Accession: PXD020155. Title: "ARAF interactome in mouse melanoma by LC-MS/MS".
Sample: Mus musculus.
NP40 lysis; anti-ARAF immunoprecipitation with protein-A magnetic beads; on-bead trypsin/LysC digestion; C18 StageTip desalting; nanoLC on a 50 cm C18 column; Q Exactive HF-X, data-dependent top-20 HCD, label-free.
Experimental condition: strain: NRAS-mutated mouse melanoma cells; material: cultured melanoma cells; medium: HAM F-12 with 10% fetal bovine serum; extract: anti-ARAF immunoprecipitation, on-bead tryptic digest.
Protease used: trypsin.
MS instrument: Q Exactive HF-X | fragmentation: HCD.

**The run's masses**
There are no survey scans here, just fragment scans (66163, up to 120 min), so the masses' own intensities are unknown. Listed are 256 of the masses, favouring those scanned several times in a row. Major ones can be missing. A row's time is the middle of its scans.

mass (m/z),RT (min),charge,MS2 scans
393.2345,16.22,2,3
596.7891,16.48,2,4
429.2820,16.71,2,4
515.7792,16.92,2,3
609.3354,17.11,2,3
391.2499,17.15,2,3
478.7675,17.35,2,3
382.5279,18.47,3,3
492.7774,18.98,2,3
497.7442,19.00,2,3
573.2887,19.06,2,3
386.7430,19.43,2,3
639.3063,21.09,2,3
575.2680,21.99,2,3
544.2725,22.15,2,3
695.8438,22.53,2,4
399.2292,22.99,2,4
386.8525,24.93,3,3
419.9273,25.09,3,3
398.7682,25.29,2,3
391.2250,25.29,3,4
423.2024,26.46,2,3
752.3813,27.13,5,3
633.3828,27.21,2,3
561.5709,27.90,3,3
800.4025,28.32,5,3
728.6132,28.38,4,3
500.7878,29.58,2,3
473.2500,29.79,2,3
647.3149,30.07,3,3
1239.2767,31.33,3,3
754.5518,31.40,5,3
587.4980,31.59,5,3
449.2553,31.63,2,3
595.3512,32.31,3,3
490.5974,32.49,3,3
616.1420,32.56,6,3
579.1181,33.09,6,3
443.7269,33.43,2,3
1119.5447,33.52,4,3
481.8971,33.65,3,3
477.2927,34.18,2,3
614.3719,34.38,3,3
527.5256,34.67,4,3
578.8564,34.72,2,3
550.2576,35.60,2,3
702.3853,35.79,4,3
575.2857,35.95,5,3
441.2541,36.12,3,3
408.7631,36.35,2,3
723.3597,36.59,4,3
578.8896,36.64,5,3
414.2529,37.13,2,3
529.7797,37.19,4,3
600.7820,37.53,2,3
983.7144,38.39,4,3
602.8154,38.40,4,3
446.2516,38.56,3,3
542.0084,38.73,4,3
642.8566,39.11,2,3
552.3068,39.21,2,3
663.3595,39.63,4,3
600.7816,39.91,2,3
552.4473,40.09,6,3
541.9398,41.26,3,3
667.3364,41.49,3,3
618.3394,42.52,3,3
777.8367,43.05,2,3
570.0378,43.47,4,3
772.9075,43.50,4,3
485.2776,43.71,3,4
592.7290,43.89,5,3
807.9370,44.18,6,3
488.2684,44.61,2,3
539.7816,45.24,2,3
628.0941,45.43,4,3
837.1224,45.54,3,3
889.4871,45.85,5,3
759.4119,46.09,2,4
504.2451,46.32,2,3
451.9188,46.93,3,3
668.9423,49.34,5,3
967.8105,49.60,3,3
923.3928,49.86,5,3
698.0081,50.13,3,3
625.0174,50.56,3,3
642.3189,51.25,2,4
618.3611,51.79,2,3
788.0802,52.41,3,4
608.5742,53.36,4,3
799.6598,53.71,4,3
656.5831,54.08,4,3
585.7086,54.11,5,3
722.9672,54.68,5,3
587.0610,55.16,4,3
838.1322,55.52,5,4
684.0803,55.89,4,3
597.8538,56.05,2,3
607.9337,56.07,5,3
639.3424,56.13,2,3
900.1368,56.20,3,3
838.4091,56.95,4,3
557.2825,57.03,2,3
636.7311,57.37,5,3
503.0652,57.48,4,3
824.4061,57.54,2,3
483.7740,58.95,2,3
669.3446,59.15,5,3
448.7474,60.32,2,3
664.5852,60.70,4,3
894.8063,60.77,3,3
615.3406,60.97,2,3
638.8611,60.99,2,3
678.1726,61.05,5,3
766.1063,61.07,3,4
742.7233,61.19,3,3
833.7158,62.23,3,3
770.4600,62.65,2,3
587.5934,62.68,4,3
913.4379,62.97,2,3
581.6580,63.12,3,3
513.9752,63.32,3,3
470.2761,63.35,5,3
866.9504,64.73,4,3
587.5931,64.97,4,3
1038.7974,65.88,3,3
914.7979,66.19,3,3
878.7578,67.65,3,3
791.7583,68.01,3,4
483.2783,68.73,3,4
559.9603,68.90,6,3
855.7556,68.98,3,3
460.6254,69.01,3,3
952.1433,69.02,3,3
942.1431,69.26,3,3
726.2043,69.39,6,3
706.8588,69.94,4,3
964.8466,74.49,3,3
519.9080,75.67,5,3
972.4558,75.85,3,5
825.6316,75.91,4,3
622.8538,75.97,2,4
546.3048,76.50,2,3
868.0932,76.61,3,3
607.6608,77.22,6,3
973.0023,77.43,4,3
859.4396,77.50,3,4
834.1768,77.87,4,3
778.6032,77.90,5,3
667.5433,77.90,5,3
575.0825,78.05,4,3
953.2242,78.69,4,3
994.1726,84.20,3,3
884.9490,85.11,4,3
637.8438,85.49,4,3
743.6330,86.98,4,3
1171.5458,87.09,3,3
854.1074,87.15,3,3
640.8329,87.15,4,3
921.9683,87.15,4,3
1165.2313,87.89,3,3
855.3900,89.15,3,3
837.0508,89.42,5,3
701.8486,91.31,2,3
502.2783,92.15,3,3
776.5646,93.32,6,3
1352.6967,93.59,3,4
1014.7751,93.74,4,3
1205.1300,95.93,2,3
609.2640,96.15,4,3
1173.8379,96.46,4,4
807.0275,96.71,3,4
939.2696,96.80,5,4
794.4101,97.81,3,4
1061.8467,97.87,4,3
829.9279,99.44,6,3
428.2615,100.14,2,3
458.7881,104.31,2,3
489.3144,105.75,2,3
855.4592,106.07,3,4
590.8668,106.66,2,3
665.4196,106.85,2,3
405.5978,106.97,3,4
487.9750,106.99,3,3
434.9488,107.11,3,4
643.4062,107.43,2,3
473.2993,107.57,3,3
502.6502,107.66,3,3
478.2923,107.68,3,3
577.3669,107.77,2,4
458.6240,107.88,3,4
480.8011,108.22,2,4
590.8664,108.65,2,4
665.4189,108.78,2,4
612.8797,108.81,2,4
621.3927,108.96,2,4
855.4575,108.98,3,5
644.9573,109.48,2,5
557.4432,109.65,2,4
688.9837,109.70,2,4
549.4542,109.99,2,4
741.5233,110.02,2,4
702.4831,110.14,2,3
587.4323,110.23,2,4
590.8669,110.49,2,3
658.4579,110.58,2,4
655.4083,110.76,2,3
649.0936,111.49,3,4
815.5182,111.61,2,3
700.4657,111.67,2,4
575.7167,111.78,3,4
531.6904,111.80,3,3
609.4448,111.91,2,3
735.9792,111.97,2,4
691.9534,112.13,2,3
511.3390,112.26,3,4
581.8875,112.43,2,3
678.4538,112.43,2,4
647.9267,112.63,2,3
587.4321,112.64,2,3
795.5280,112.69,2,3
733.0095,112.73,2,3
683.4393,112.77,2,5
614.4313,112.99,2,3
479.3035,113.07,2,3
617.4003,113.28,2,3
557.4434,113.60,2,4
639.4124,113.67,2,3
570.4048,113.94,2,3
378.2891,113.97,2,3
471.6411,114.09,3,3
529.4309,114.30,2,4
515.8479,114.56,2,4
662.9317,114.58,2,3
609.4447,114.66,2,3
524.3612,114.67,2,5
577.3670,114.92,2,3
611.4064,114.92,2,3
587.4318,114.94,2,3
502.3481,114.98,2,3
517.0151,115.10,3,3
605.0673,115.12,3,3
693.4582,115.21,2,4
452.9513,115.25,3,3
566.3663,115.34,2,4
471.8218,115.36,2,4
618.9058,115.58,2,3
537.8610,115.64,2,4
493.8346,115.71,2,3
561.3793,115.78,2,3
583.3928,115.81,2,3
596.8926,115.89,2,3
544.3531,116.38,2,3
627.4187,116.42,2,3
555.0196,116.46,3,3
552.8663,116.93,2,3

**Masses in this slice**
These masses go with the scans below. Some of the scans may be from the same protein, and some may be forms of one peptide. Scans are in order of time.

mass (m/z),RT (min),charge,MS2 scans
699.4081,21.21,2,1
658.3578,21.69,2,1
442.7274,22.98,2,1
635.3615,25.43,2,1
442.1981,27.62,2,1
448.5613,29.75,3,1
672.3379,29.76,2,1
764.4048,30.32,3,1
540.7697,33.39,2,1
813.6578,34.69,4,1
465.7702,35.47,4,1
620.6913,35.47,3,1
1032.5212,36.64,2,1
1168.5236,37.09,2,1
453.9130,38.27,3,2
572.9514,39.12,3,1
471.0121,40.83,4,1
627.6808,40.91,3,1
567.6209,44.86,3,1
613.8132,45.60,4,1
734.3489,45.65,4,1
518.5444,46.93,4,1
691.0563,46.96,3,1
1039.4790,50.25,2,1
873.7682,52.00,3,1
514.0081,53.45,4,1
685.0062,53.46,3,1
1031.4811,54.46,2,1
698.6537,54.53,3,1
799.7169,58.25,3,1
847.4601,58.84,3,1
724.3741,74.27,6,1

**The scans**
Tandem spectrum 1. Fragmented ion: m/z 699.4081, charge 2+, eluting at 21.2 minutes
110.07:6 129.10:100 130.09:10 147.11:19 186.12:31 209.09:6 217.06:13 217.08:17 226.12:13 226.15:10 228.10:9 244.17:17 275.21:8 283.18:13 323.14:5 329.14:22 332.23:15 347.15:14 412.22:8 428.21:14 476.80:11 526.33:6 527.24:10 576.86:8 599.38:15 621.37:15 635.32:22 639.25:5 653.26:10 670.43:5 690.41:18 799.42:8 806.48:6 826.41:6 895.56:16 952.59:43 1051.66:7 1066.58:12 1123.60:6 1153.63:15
Ranking: {"SSATVGPKAPAVGKK": "confident, 99%"}
Marked peaks: 129.10 = y1-H2O | 952.59 = y10 | 186.12 = internal GK | 329.14 = b4-H2O | 147.11 = y1 | 690.41 = p-H2O++ | 895.56 = y9 | 599.38 = y6 | 332.23 = y3 | 347.15 = b4 | 428.21 = b5-H2O | 283.18 = internal GPK | 1066.58 = b12 | 476.80 = y10++ | 130.09 = y1-NH3 | 226.15 = internal PK | 228.10 = b3-H2O | 576.86 = y12++ | 799.42 = b9 | 275.21 = y2 | 1051.66 = y11 | 1123.60 = b13 | 526.33 = y11++ | 670.43 = y7

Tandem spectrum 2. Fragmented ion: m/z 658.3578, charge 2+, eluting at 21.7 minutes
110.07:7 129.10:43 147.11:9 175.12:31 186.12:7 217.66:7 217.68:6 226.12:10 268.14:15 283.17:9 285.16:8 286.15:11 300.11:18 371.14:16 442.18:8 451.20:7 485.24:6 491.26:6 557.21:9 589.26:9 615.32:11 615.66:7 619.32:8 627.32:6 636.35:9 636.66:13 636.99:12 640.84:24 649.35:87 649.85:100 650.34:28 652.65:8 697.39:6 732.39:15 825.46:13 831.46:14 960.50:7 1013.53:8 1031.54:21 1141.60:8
Ranking: {"QRAEVLQSTQR": "confident, 99%"}
Marked peaks: 649.85 = p-NH3++ | 649.35 = p-H2O++ | 175.12 = y1 | 1031.54 = y9 | 268.14 = b2-NH3 | 732.39 = y6 | 831.46 = y7 | 825.46 = b7 | 286.15 = y2-NH3 | 1013.53 = b9 | 285.16 = b2 | 619.32 = y5 | 1141.60 = b10 | 960.50 = y8 | 697.39 = b6 | 485.24 = b4 | 491.26 = y4

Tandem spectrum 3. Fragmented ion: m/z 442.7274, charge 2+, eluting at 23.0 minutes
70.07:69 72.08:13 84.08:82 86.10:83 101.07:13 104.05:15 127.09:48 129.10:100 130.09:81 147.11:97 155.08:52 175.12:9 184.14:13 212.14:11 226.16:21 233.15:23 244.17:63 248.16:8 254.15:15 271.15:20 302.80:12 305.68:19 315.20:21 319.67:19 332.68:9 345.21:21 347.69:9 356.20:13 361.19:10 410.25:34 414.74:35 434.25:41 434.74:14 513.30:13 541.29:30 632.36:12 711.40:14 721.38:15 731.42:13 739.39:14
Ranking: no peptide assigned

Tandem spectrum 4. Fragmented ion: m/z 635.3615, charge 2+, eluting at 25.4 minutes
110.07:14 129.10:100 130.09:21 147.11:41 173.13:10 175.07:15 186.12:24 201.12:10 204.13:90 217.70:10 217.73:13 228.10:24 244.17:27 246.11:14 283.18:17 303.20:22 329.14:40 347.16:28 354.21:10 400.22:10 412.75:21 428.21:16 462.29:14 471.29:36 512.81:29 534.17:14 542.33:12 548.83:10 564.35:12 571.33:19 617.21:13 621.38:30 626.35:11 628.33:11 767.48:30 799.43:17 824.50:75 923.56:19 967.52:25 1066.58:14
Against scan 1, this peptide measures about 128.09 Da lighter. Recurring here: that scan's b4, b9, b12 and y1. Moved by the same mass: that scan's y3 to 204.13 (y2 here), y6 to 471.29 (y5 here), y7 to 542.33 (y6 here), y9 to 767.48 (y8 here), y10 to 824.50 (y9 here).
Ranking: {"SSATVGPKAPAVGK": "confident, 99%"}
Marked peaks: 129.10 = y1-H2O | 204.13 = y2 | 824.50 = y9 | 147.11 = y1 | 329.14 = b4-H2O | 471.29 = y5 | 767.48 = y8 | 512.81 = y11++ | 347.16 = b4 | 967.52 = b11 | 186.12 = y2-H2O | 228.10 = b3-H2O | 303.20 = y3 | 130.09 = y1-NH3 | 412.75 = y9++ | 923.56 = y10 | 283.18 = internal GPK | 799.43 = b9 | 428.21 = b5-H2O | 175.07 = b2 | 1066.58 = b12 | 462.29 = y10++ | 246.11 = b3 | 564.35 = internal PKAPAV | 542.33 = y6 | 626.35 = p-H2O++ | 173.13 = internal TV-CO | 201.12 = internal TV | 400.22 = b9++ | 354.21 = internal GPKA

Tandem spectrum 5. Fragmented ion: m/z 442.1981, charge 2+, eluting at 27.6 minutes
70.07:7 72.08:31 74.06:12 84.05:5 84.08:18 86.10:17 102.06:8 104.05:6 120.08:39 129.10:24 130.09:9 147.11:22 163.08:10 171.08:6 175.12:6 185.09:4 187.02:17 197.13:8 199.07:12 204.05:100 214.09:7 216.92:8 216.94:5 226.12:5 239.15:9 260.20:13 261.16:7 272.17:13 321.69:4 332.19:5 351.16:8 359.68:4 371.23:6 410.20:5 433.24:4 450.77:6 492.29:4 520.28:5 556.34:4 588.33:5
Ranking: {"M(+15.99)SEMELK": "probable, 95%", "MSEM(+15.99)ELK": "unlikely, 5%"}
The fragments leave the site open.
Marked peaks for the leading candidate: 129.10 = y1-H2O | 147.11 = y1 | 84.08 = K-NH3 immonium | 86.10 = L/I immonium | 260.20 = y2 | 130.09 = y1-NH3 | 102.06 = E immonium | 171.08 = b2-CH4SO | 104.05 = M immonium | 371.23 = y3-H2O | 520.28 = y4 | 410.20 = p-CH4SO++ | 84.05 = E-H2O immonium | 359.68 = y6-H2O++

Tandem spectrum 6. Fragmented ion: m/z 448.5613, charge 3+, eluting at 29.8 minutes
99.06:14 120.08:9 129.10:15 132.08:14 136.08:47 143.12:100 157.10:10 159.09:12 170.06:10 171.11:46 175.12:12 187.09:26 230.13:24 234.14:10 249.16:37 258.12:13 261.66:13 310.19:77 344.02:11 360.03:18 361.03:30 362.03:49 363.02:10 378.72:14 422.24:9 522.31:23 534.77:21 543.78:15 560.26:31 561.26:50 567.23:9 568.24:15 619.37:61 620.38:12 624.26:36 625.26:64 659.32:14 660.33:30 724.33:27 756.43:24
Ranking: {"AWENSPNLREK": "probable, 90%"}
Marked peaks: 230.13 = a2 | 756.43 = y6 | 129.10 = y1-H2O | 543.78 = y9++ | 378.72 = y6++ | 258.12 = b2 | 159.09 = W immonium | 422.24 = y7++

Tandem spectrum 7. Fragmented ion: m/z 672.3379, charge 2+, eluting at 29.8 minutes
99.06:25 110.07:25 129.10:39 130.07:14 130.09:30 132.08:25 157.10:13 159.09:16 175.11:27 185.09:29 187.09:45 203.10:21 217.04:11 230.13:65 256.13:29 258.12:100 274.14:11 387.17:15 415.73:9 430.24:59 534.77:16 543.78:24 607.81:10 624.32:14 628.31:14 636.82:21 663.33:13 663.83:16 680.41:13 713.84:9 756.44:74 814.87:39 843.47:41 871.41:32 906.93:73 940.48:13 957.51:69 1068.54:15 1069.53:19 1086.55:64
The same neutral mass as scan 6, at another charge and at about the same time. The peaks in common include scan 6's b2, y6 and y9++.
Ranking: {"AWENSPNLREK": "confident, 99%"}
Marked peaks: 258.12 = b2 | 756.44 = y6 | 957.51 = y8 | 230.13 = a2 | 1086.55 = y9 | 843.47 = y7 | 129.10 = y1-H2O | 130.09 = y1-NH3 | 185.09 = internal SP | 543.78 = y9++ | 636.82 = y10++ | 1069.53 = y9-NH3 | 663.83 = p-NH3++ | 159.09 = W immonium | 387.17 = b3 | 628.31 = y10-NH3++ | 663.33 = p-H2O++ | 940.48 = y8-NH3 | 157.10 = internal SP-CO

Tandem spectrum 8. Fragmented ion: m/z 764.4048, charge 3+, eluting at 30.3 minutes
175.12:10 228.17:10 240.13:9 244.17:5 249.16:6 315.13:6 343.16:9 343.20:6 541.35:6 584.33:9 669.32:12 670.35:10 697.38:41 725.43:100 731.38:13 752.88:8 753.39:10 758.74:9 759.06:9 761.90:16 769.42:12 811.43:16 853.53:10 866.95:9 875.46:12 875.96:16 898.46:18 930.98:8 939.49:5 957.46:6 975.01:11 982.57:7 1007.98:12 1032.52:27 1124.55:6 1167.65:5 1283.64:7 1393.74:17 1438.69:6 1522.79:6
Ranking: {"VKDAQQVEPEGQEKPSPAVVR": "confident, 99%"}
Marked peaks: 725.43 = y7 | 697.38 = y13++ | 1032.52 = y19++ | 898.46 = b8 | 1393.74 = y13 | 761.90 = y14++ | 875.96 = y16++ iso1 | 811.43 = y15++ | 731.38 = y20+++ | 875.46 = y16++ | 669.32 = internal PEGQEK | 769.42 = b7 | 975.01 = y18++ | 853.53 = y8 | 228.17 = b2 | 753.39 = y14-NH3++ | 175.12 = y1 | 670.35 = b6 | 758.74 = p-NH3+++ | 866.95 = b16-H2O++ | 584.33 = y11++ | 752.88 = y14-H2O++ | 930.98 = y17-NH3++ | 982.57 = y9 | 1438.69 = b13 | 541.35 = y5 | 343.20 = b3 | 1124.55 = b10 | 1522.79 = y14 | 315.13 = internal DAQ | 939.49 = y17++ | 1167.65 = y11

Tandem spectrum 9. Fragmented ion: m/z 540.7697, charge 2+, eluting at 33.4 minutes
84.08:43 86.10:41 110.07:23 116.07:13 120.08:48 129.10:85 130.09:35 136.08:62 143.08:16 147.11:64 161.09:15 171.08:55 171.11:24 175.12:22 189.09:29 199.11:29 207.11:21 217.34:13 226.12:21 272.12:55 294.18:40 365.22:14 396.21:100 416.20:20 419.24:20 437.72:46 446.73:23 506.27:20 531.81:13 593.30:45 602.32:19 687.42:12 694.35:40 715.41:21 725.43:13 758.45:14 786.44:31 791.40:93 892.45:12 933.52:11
Ranking: {"STTPTSSPFR": "confident, 99%"}
Marked peaks: 396.21 = y7++ | 791.40 = y7 | 171.08 = b2-H2O | 272.12 = b3-H2O | 120.08 = F immonium | 437.72 = y8-H2O++ | 593.30 = y5 | 694.35 = y6 | 199.11 = internal TP | 189.09 = b2 | 171.11 = internal TP-CO | 446.73 = y8++ | 175.12 = y1 | 419.24 = y3 | 506.27 = y4 | 161.09 = a2 | 892.45 = y8

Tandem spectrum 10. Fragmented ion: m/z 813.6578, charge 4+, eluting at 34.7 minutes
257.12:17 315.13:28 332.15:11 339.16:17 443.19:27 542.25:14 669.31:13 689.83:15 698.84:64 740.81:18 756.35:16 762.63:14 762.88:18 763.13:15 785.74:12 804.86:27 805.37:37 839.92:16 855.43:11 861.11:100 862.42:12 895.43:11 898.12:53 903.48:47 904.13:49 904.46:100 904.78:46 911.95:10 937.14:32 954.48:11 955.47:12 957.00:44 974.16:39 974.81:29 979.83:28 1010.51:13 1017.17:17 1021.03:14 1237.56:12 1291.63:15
Ranking: {"DAQQVEPEGQEKPSPAVVRSTDPETAKETK": "probable, 90%"}
Marked peaks: 861.11 = y24+++ | 904.46 = y25+++ iso1 | 904.13 = y25+++ | 903.48 = y8 | 957.00 = y18++ | 937.14 = y26+++ | 315.13 = b3 | 979.83 = y27+++ | 443.19 = b4 | 1021.03 = y19++ | 542.25 = b5 | 669.31 = internal PEGQEK | 785.74 = y22+++

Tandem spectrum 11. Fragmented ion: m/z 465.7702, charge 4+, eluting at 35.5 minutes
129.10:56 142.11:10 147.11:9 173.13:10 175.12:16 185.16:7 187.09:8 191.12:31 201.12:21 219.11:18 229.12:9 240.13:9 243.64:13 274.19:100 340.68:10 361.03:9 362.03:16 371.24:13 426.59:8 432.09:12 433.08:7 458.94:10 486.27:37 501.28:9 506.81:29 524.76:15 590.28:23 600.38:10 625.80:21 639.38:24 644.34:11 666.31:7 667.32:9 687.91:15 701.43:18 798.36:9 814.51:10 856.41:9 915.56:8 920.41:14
Ranking: {"VEEKPPPAPTITTKPVR": "confident, 99%"}
Marked peaks: 274.19 = y2 | 506.81 = y9++ | 639.38 = y12++ | 201.12 = a2 | 701.43 = y6 | 175.12 = y1 | 687.91 = y13++ | 371.24 = y3 | 458.94 = y13+++ | 814.51 = y7 | 340.68 = b6++ | 600.38 = y5 | 229.12 = b2 | 915.56 = y8 | 426.59 = y12+++

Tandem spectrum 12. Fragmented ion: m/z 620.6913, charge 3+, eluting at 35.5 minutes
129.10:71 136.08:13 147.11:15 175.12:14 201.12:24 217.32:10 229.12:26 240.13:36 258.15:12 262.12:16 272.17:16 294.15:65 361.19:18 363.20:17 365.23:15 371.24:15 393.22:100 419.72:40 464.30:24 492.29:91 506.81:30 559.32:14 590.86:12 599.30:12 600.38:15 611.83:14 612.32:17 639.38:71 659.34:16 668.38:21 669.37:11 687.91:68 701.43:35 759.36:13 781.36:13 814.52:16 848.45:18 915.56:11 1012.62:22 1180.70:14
The same neutral mass as scan 11, at another charge and at about the same time. The peaks in common include scan 11's y3, y5, y6, y7, y8, y9++, y12++ and y13++.
Ranking: {"VEEKPPPAPTITTKPVR": "confident, 99%"}
Marked peaks: 639.38 = y12++ | 687.91 = y13++ | 701.43 = y6 | 506.81 = y9++ | 229.12 = b2 | 201.12 = a2 | 1012.62 = y9 | 848.45 = b8 | 363.20 = internal PPPA | 814.52 = y7 | 371.24 = y3 | 600.38 = y5 | 1180.70 = y11 | 175.12 = y1 | 590.86 = y11++ | 915.56 = y8

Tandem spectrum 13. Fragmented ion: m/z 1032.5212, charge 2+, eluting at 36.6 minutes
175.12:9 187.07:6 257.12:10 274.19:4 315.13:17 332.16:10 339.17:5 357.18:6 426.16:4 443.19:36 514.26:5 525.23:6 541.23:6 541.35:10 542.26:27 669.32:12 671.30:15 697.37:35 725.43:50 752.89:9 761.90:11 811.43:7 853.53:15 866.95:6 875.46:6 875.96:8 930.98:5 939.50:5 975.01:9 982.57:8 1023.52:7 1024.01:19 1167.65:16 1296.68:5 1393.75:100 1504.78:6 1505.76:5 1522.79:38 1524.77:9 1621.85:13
Compared with scan 8, this peptide measures about 227.16 Da lighter. The peaks in common include that scan's y13, y13++, y14, y14++, y15++, y16++, y17++ and y18++. Shifted by that mass: scan 8's b6 to 443.19 (b4 here), b7 to 542.26 (b5 here), b8 to 671.30 (b6 here).
Ranking: {"DAQQVEPEGQEKPSPAVVR": "confident, 99%"}
Marked peaks: 1393.75 = y13 | 725.43 = y7 | 1522.79 = y14 | 443.19 = b4 | 697.37 = y13++ | 542.26 = b5 | 1024.01 = p-NH3++ | 315.13 = b3 | 1167.65 = y11 | 671.30 = b6 | 853.53 = y8 | 1621.85 = y15 | 669.32 = internal PEGQEK | 761.90 = y14++ | 541.35 = y5 | 257.12 = internal QQ | 175.12 = y1 | 975.01 = y18++ | 752.89 = y14-H2O++ | 875.96 = y16++ iso1 | 982.57 = y9 | 1023.52 = p-H2O++ | 811.43 = y15++ | 541.23 = internal PEGQE | 875.46 = y16++ | 1504.78 = y14-H2O | 357.18 = internal QVE | 525.23 = b5-NH3 | 187.07 = b2 | 866.95 = y16-NH3++ | 1505.76 = y14-NH3 | 930.98 = y17-NH3++ | 514.26 = a5 | 939.50 = y17++ | 1296.68 = y12 | 339.17 = internal QVE-H2O | 426.16 = b4-NH3 | 274.19 = y2

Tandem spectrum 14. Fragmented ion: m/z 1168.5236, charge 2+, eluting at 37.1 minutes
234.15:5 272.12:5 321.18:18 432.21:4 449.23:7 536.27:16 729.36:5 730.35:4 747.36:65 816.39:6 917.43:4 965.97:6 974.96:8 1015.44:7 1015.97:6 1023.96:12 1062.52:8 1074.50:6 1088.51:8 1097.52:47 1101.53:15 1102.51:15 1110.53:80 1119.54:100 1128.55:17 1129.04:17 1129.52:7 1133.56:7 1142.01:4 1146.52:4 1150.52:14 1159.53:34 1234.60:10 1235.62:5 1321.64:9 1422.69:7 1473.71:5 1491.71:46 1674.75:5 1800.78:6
Ranking: {"STTPTSSPFRATSTS(+79.97)PNSQSSK": "confident, 99%"}
Marked peaks: 1119.54 = p-H3PO4++ | 747.36 = y7 | 1491.71 = b15-H3PO4 | 1159.53 = p-H2O++ | 321.18 = y3 | 536.27 = y5 | 1023.96 = y19++ | 1234.60 = b12 | 1321.64 = b13 | 974.96 = y19-H3PO4++ | 1062.52 = b10 | 1422.69 = b14 | 449.23 = y4 | 1133.56 = b11 | 1015.44 = y19-NH3++ | 816.39 = y8-H3PO4 | 1800.78 = b17 | 234.15 = y2 | 729.36 = y7-H2O | 272.12 = b3-H2O | 1674.75 = y15 | 432.21 = y4-NH3 | 917.43 = y9-H3PO4

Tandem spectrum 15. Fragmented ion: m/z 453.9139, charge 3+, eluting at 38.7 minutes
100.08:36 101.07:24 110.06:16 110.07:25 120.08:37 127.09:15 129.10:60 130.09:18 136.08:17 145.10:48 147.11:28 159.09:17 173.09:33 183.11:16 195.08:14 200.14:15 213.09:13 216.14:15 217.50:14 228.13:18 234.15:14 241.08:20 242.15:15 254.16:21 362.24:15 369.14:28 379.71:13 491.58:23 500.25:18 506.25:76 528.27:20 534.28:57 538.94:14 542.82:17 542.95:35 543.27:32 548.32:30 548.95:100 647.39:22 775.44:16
Ranking: {"EEQVVQVWSKK": "confident, 98%"}
Marked peaks: 129.10 = y1-H2O | 548.32 = y4 | 147.11 = y1 | 369.14 = b3-H2O | 101.07 = Q immonium | 647.39 = y5 | 241.08 = b2-H2O | 130.09 = y1-NH3 | 159.09 = W immonium | 542.82 = y9-NH3++ | 775.44 = y6 | 362.24 = y3 | 379.71 = y6-NH3++

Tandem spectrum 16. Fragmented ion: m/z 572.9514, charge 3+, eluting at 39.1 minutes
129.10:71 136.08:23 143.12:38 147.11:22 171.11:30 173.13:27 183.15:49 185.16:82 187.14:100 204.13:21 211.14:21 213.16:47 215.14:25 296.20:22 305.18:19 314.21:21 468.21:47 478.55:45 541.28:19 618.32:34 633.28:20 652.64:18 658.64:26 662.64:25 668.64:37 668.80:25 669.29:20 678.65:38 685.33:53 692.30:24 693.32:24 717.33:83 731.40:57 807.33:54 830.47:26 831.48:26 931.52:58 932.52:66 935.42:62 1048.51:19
Ranking: {"GLIPAGTQHSM(+15.99)MATTGK": "possible, 50%", "GLIPAGTQHSMM(+15.99)ATTGK": "possible, 40%"}
The fragments leave the site open.
Marked peaks for the leading candidate: 717.33 = y14++ | 129.10 = y1-H2O | 685.33 = y14-CH4SO++ | 478.55 = y14+++ | 143.12 = a2 | 171.11 = b2 | 668.80 = y13++ | 147.11 = y1 | 204.13 = y2 | 633.28 = y12++ | 305.18 = y3
Likely co-fragmented peptide: VLTVINQTQK/2 at m/z 572.34, with 213.16 = b2 | 314.21 = b3 | 618.32 = y5 | 731.40 = y6 | 830.47 = y7 | 931.52 = y8

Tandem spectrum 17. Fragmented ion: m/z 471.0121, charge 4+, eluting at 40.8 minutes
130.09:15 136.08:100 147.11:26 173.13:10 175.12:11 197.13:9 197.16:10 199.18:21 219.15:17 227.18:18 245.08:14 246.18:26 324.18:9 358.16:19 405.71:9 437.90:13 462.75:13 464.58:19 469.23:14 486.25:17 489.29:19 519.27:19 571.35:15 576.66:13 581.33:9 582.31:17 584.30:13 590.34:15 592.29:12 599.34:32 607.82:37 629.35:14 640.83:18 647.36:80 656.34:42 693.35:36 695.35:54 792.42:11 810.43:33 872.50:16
Ranking: {"ILLTEPPMNPTKNREK": "probable, 90%"}
Marked peaks: 656.34 = y11++ | 607.82 = y10++ | 147.11 = y1 | 199.18 = a2 | 227.18 = b2 | 872.50 = y7 | 130.09 = y1-NH3 | 437.90 = y11+++

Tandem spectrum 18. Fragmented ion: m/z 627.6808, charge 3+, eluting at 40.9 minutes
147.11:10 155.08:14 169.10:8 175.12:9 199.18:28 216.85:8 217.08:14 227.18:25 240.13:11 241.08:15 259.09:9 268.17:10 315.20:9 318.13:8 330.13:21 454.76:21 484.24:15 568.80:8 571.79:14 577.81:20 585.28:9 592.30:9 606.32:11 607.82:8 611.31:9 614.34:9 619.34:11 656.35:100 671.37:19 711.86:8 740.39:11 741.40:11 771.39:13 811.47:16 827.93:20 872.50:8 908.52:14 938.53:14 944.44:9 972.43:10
The same neutral mass as scan 17, at another charge and at about the same time. Shared peaks include that scan's b2, y1, y10++ and y11++.
Ranking: {"ILLTEPPMNPTKNREK": "probable, 90%"}
Marked peaks: 656.35 = y11++ | 199.18 = a2 | 227.18 = b2 | 827.93 = y14++ | 771.39 = y13++ | 147.11 = y1 | 607.82 = y10++ | 711.86 = y12-H2O++

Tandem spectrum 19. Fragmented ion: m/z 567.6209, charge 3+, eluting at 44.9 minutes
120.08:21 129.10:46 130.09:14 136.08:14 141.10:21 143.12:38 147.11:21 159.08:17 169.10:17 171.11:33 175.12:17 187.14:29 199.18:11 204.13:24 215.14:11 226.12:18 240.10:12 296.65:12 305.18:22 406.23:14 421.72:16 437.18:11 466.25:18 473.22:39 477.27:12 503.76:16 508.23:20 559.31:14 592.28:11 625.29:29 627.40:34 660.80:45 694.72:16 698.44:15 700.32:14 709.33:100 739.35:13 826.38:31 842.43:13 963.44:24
Ranking: {"GLIPAGTQHSMMATTGK": "confident, 99%"}
Marked peaks: 709.33 = y14++ | 129.10 = y1-H2O | 660.80 = y13++ | 473.22 = y14+++ | 143.12 = a2 | 171.11 = b2 | 826.38 = y8 | 625.29 = y12++ | 204.13 = y2 | 963.44 = y9 | 305.18 = y3 | 141.10 = internal PA-CO | 147.11 = y1 | 226.12 = internal PAG | 169.10 = internal PA | 159.08 = internal GT | 406.23 = y4 | 700.32 = y14-H2O++ | 130.09 = y1-NH3 | 739.35 = y7 | 592.28 = internal PAGTQH

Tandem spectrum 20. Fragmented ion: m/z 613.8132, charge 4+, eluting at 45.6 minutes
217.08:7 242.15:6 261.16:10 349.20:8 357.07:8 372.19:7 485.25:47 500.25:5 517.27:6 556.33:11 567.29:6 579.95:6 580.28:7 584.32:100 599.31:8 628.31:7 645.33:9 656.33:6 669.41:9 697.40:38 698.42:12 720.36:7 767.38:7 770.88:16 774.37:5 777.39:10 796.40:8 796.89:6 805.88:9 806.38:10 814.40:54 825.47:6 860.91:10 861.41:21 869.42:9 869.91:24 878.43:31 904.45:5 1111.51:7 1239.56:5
Against scan 2, this peptide measures about 1136.52 Da heavier. The peaks in common include that scan's b4, b6 and b7.
Ranking: {"QRAEVLQSTQRFFSEQQQNK": "confident, 99%"}
Marked peaks: 584.32 = b5 | 814.40 = y13++ | 485.25 = b4 | 697.40 = b6 | 878.43 = y14++ | 869.91 = y14-NH3++ | 861.41 = y7 | 770.88 = y12++ | 261.16 = y2 | 806.38 = y13-NH3++ iso1 | 669.41 = a6 | 645.33 = y5 | 805.88 = y13-NH3++ | 869.42 = y14-H2O++ | 349.20 = b6++ | 217.08 = internal SE | 372.19 = y3-NH3 | 628.31 = y5-NH3 | 720.36 = y11++ | 825.47 = b7 | 242.15 = internal LQ | 656.33 = y10++ | 567.29 = b5-NH3 | 517.27 = y4 | 774.37 = y6 | 904.45 = b15++ | 500.25 = y4-NH3

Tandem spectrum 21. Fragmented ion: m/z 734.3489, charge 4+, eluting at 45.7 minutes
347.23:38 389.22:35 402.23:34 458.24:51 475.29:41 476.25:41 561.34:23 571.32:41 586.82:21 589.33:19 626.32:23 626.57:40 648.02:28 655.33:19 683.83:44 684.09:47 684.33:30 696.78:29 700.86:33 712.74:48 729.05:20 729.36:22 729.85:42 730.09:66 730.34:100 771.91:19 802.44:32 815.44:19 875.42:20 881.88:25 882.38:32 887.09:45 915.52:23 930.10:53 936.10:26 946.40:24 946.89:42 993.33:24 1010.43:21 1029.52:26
Ranking: not identified

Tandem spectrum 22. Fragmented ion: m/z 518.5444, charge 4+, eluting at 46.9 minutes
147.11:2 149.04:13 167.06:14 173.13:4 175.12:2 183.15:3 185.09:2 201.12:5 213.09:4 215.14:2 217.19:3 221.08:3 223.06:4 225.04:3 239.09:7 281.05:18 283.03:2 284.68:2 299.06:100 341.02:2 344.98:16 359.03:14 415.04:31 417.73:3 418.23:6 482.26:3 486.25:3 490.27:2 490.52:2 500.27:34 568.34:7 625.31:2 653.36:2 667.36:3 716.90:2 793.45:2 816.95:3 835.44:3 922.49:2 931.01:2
Ranking: {"LPDLSLVENKEHKPGPIGK": "probable, 90%"}
Marked peaks: 568.34 = y6 | 816.95 = y15++ | 183.15 = a2 | 667.36 = y12++ | 716.90 = y13++ | 922.49 = y17-NH3++ | 284.68 = y6++ | 490.27 = y18++++ | 931.01 = y17++ | 147.11 = y1 | 490.52 = y18++++ iso1 | 653.36 = y18+++

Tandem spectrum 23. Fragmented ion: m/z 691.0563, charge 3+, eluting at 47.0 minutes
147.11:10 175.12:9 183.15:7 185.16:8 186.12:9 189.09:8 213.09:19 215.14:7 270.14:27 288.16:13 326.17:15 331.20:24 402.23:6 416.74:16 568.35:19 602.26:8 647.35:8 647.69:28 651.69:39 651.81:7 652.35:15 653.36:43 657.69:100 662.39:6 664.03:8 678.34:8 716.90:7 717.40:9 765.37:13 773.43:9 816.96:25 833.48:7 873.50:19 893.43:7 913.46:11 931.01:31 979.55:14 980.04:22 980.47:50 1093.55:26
Same neutral mass as scan 22, in a different charge state and at about the same time. Shared peaks include scan 22's y1, y6, y13++, y15++, y17++ and y18+++.
Ranking: {"LPDLSLVENKEHKPGPIGK": "confident, 99%"}
Marked peaks: 653.36 = y18+++ | 931.01 = y17++ | 816.96 = y15++ | 980.04 = y18++ iso1 | 873.50 = y16++ | 568.35 = y6 | 326.17 = b3 | 979.55 = y18++ | 147.11 = y1 | 186.12 = y2-H2O | 773.43 = y14++ | 717.40 = y13++ iso1 | 183.15 = a2 | 716.90 = y13++ | 833.48 = y8

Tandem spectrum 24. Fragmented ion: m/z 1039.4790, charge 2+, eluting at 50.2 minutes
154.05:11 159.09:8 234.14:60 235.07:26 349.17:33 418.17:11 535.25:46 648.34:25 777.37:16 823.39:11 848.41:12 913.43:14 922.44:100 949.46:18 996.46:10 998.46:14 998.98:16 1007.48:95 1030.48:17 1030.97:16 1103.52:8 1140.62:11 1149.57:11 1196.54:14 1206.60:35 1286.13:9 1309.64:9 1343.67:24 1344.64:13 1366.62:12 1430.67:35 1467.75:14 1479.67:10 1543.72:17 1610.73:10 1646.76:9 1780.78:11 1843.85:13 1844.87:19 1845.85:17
Ranking: {"SM(+15.99)PTSQSHGSLTAELWDSK": "confident, 99%"}
Marked peaks: 922.44 = y17++ | 1007.48 = p-CH4SO++ | 234.14 = y2 | 535.25 = y4 | 1206.60 = y11 | 1430.67 = y13 | 349.17 = y3 | 235.07 = b2 | 648.34 = y5 | 1343.67 = y12 | 949.46 = y8 | 1030.48 = p-H2O++ | 1543.72 = b15 | 1030.97 = p-NH3++ | 777.37 = y6 | 913.43 = y17-H2O++ | 1843.85 = y17 | 848.41 = y7 | 1366.62 = b14-CH4SO | 823.39 = y15++ | 1149.57 = y10 | 159.09 = W immonium

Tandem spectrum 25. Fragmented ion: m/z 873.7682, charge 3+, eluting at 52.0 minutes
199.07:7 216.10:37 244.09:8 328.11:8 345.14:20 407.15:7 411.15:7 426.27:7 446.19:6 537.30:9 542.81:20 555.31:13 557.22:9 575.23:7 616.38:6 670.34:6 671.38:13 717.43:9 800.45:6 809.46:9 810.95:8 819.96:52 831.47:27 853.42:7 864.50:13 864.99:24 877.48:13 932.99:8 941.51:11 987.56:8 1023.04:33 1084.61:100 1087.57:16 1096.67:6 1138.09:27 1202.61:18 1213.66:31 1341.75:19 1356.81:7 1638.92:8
Ranking: {"TNETEYQDPTVKEPGVNTTLQVR": "confident, 99%"}
Marked peaks: 1084.61 = y10 | 819.96 = y15++ | 216.10 = b2 | 1023.04 = y18++ | 1213.66 = y11 | 831.47 = y7 | 1138.09 = y20++ | 542.81 = y10++ | 345.14 = b3 | 1341.75 = y12 | 1202.61 = y21++ | 1087.57 = y19++ | 877.48 = y16++ | 555.31 = internal PTVKE | 671.38 = y12++ | 941.51 = y17++ | 717.43 = y6 | 557.22 = b5-H2O | 987.56 = y9 | 328.11 = b3-NH3 | 932.99 = y17-NH3++ | 244.09 = internal NE | 1638.92 = y15 | 810.95 = y15-H2O++ | 407.15 = internal YQD | 575.23 = b5 | 426.27 = internal PTVK | 199.07 = b2-NH3 | 446.19 = b4 | 616.38 = y5

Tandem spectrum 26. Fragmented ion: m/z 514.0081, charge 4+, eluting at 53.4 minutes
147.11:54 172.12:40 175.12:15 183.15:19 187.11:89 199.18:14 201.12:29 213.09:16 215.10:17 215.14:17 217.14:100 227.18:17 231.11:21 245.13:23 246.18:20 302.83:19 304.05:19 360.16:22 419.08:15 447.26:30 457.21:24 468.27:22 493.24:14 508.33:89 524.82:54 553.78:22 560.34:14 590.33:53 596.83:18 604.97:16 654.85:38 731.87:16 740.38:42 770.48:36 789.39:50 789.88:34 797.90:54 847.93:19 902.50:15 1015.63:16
Ranking: {"MLDVDGNEMIERKEFVK": "confident, 99%"}
Marked peaks: 217.14 = a2 | 187.11 = internal DV-CO | 147.11 = y1 | 524.82 = y8++ | 797.90 = y13++ | 590.33 = y9++ | 789.39 = y13-NH3++ | 740.38 = y12++ | 654.85 = y10++ | 245.13 = b2 | 360.16 = b3 | 468.27 = y7++ | 246.18 = y2 | 215.10 = internal DV | 731.87 = y12-NH3++

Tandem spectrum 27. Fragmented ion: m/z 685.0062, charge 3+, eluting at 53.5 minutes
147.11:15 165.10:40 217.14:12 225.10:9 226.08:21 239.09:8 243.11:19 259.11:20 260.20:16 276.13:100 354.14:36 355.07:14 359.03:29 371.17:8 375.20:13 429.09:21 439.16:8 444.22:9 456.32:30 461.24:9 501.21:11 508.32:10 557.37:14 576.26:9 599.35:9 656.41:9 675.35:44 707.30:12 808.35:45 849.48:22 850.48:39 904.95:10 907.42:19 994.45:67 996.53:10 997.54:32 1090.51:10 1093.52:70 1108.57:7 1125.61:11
Ranking: {"MLDVDGNEMIERKEFVK": "possible, 60%", "none of these": "possible, 40%"}
Marked peaks: 147.11 = y1 | 217.14 = a2 | 904.95 = y15++
Likely co-fragmented peptide: FQVSVTMDDAQK/2 at m/z 684.83, with 276.13 = b2 | 375.20 = b3 | 461.24 = y4 | 576.26 = y5 | 707.30 = y6 | 808.35 = y7 | 907.42 = y8 | 994.45 = y9 | 1093.52 = y10

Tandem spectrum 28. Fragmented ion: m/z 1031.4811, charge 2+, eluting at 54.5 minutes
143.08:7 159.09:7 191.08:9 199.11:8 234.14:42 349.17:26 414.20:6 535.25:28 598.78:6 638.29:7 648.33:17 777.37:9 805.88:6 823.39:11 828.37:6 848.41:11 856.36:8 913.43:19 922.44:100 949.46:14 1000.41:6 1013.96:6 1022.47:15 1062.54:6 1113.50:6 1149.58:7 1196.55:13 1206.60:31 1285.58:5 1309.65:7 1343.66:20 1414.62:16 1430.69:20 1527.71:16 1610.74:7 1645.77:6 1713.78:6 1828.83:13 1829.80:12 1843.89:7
Compared with scan 24, the neutral mass is about 16.00 Da lighter. The peaks in common include scan 24's y8, y10, y11, y12, y13, y15++, y17 and y17++. Moved by the same mass: that scan's b15 to 1527.71.
Ranking: {"SMPTSQSHGSLTAELWDSK": "confident, 99%"}
Marked peaks: 922.44 = y17++ | 234.14 = y2 | 1206.60 = y11 | 535.25 = y4 | 349.17 = y3 | 1430.69 = y13 | 1343.66 = y12 | 913.43 = y17-H2O++ | 648.33 = y5 | 1527.71 = b15 | 1414.62 = b14 | 1022.47 = p-H2O++ | 949.46 = y8 | 1828.83 = b17 | 823.39 = y15++ | 848.41 = y7 | 777.37 = y6 | 191.08 = a2 | 199.11 = internal PT | 856.36 = b8 | 159.09 = W immonium | 638.29 = internal PTSQSH | 1843.89 = y17 | 1149.58 = y10 | 1000.41 = b10 | 414.20 = internal PTSQ | 1062.54 = y9 | 1113.50 = b11 | 1713.78 = b16 | 828.37 = a8 | 1645.77 = y15 | 1285.58 = b13

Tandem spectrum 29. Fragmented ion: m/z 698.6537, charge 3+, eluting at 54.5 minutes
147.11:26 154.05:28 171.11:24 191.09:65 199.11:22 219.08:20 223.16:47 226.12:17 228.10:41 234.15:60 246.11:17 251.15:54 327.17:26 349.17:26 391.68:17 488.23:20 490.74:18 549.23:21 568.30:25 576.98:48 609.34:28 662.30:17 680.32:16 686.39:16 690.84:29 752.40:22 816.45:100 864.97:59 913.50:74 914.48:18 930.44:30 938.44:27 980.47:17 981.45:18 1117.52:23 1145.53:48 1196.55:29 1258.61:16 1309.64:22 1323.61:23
Ranking: {"SMPTSQSHGSLTAELW(+31.99)DSK": "possible, 40%", "none of these": "possible, 60%"}
Marked peaks: 191.09 = a2 | 234.15 = y2 | 938.44 = y17++ | 147.11 = y1 | 349.17 = y3 | 549.23 = y4-H2O | 219.08 = b2 | 981.45 = y8 | 680.32 = y5

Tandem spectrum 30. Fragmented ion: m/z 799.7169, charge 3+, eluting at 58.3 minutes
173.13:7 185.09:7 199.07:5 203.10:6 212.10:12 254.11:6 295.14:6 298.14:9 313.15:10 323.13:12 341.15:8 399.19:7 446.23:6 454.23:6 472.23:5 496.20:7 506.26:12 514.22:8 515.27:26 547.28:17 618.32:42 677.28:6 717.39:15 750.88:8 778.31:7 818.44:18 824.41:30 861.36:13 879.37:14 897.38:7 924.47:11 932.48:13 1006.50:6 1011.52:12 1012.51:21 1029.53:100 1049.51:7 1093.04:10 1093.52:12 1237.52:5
Ranking: {"ESVTDYTTPSSSLPNTVATNNAK": "probable, 90%"}
Marked peaks: 1029.53 = y10 | 618.32 = y6 | 515.27 = y10++ | 1012.51 = y10-NH3 | 818.44 = y8 | 547.28 = y5 | 717.39 = y7 | 879.37 = b8-H2O | 932.48 = y9 | 1011.52 = y10-H2O | 506.26 = y10-H2O++ | 212.10 = internal PN | 924.47 = y18-H2O++ | 313.15 = internal PNT | 298.14 = b3-H2O | 750.88 = y15++ | 514.22 = b5-H2O | 897.38 = b8 | 399.19 = b4-H2O | 185.09 = internal PS | 677.28 = b6-H2O | 446.23 = y4 | 295.14 = internal PNT-H2O | 203.10 = internal TT | 1237.52 = b12-H2O | 199.07 = b2-H2O

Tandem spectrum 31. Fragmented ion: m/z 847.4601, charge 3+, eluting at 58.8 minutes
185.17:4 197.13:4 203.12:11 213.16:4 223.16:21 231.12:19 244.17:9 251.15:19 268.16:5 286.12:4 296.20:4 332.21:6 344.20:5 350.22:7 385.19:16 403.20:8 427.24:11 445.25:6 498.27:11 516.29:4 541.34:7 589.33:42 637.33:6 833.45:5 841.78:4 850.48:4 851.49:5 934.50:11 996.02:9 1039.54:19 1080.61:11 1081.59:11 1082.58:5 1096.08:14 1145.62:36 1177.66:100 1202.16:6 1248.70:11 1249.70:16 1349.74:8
Ranking: {"HIVLSGGSTMYPGLPSRLERELK": "possible, 60%", "none of these": "possible, 40%"}
Marked peaks: 1145.62 = y21++ | 223.16 = a2 | 251.15 = b2 | 1039.54 = y19++ | 1096.08 = y20++ | 996.02 = y18++ | 350.22 = b3 | 332.21 = b3-H2O | 1202.16 = y22++ | 268.16 = internal PGL | 841.78 = p-NH3+++

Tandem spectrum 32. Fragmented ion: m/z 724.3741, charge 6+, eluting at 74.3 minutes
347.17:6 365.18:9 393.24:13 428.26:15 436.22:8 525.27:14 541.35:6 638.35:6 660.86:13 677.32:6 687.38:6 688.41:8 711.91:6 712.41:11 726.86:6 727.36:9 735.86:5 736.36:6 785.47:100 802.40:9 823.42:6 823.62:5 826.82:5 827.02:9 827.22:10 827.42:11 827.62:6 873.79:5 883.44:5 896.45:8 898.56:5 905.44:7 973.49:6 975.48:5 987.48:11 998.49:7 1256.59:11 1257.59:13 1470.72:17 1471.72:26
Ranking: no peptide assigned
A peptide near this m/z would explain some peaks: TLSSPSNRPSGEASVPPTSAALPFLPVGR/4 at m/z 723.89, with 428.26 = y4 | 541.35 = y5 | 688.41 = y6 | 785.47 = y7 | 1470.72 = b15

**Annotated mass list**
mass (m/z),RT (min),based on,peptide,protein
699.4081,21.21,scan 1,SSATVGPKAPAVGKK,H2ax
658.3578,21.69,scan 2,QRAEVLQSTQR,Prrc2c
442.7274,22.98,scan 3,unknown,-
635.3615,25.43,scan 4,SSATVGPKAPAVGK,H2ax
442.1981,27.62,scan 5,M(+15.99)SEMELK (site uncertain),Prrc2c
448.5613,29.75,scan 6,AWENSPNLREK,Prrc2c
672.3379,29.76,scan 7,AWENSPNLREK,Prrc2c
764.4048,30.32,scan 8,VKDAQQVEPEGQEKPSPAVVR,Prrc2c
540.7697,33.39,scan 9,STTPTSSPFR,Prrc2c
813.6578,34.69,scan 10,DAQQVEPEGQEKPSPAVVRSTDPETAKETK,Prrc2c
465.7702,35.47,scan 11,VEEKPPPAPTITTKPVR,Prrc2c
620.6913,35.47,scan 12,VEEKPPPAPTITTKPVR,Prrc2c
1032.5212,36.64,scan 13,DAQQVEPEGQEKPSPAVVR,Prrc2c
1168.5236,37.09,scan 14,STTPTSSPFRATSTS(+79.97)PNSQSSK,Prrc2c
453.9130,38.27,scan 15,EEQVVQVWSKK,Prrc2c
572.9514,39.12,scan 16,GLIPAGTQHSM(+15.99)MATTGK (site uncertain),Prrc2c
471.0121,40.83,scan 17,ILLTEPPMNPTKNREK,Actr2
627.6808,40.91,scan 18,ILLTEPPMNPTKNREK,Actr2
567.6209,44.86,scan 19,GLIPAGTQHSMMATTGK,Prrc2c
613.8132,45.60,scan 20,QRAEVLQSTQRFFSEQQQNK,Prrc2c
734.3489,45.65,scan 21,unknown,-
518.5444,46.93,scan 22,LPDLSLVENKEHKPGPIGK,Prrc2c
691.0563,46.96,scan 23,LPDLSLVENKEHKPGPIGK,Prrc2c
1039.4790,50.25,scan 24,SM(+15.99)PTSQSHGSLTAELWDSK,Prrc2c
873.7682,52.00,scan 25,TNETEYQDPTVKEPGVNTTLQVR,Micu2
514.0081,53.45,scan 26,MLDVDGNEMIERKEFVK,Micu2
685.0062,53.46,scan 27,MLDVDGNEMIERKEFVK (uncertain),"Micu2, if the peptide is right"
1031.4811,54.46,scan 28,SMPTSQSHGSLTAELWDSK,Prrc2c
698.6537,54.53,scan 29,SMPTSQSHGSLTAELW(+31.99)DSK (only a guess),"Prrc2c, if the peptide is right"
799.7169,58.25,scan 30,ESVTDYTTPSSSLPNTVATNNAK,Prrc2c
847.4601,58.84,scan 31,HIVLSGGSTMYPGLPSRLERELK (uncertain),"Actr2, if the peptide is right"
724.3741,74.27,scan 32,unknown,-

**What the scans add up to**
- Scans 1 and 4: 2 peptides of Histone H2AX (H2ax, P27661). These scans cover residues 121-135 of its 143 residues.
- Scans 2, 5, 6, 7, 8, 9, 10, 11, 12, 13, 14, 15, 16, 19, 20, 22, 23, 24, 28 and 30: 15 peptides of Protein PRRC2C (Prrc2c, Q3TLH4). These scans cover residues 1675-1685, 1929-1947, 2053-2071, 2080-2111, 2137-2159, 2208-2218, 2590-2613, 2632-2653, 2765-2784 and 2814-2830 of its 2846 residues. Scan 29 may belong here too.
- Scans 25 and 26: 2 peptides of Calcium uptake protein 2, mitochondrial (Micu2, Q8CD10). These scans cover residues 180-196 and 212-234 of its 432 residues. Scan 27 may belong here too.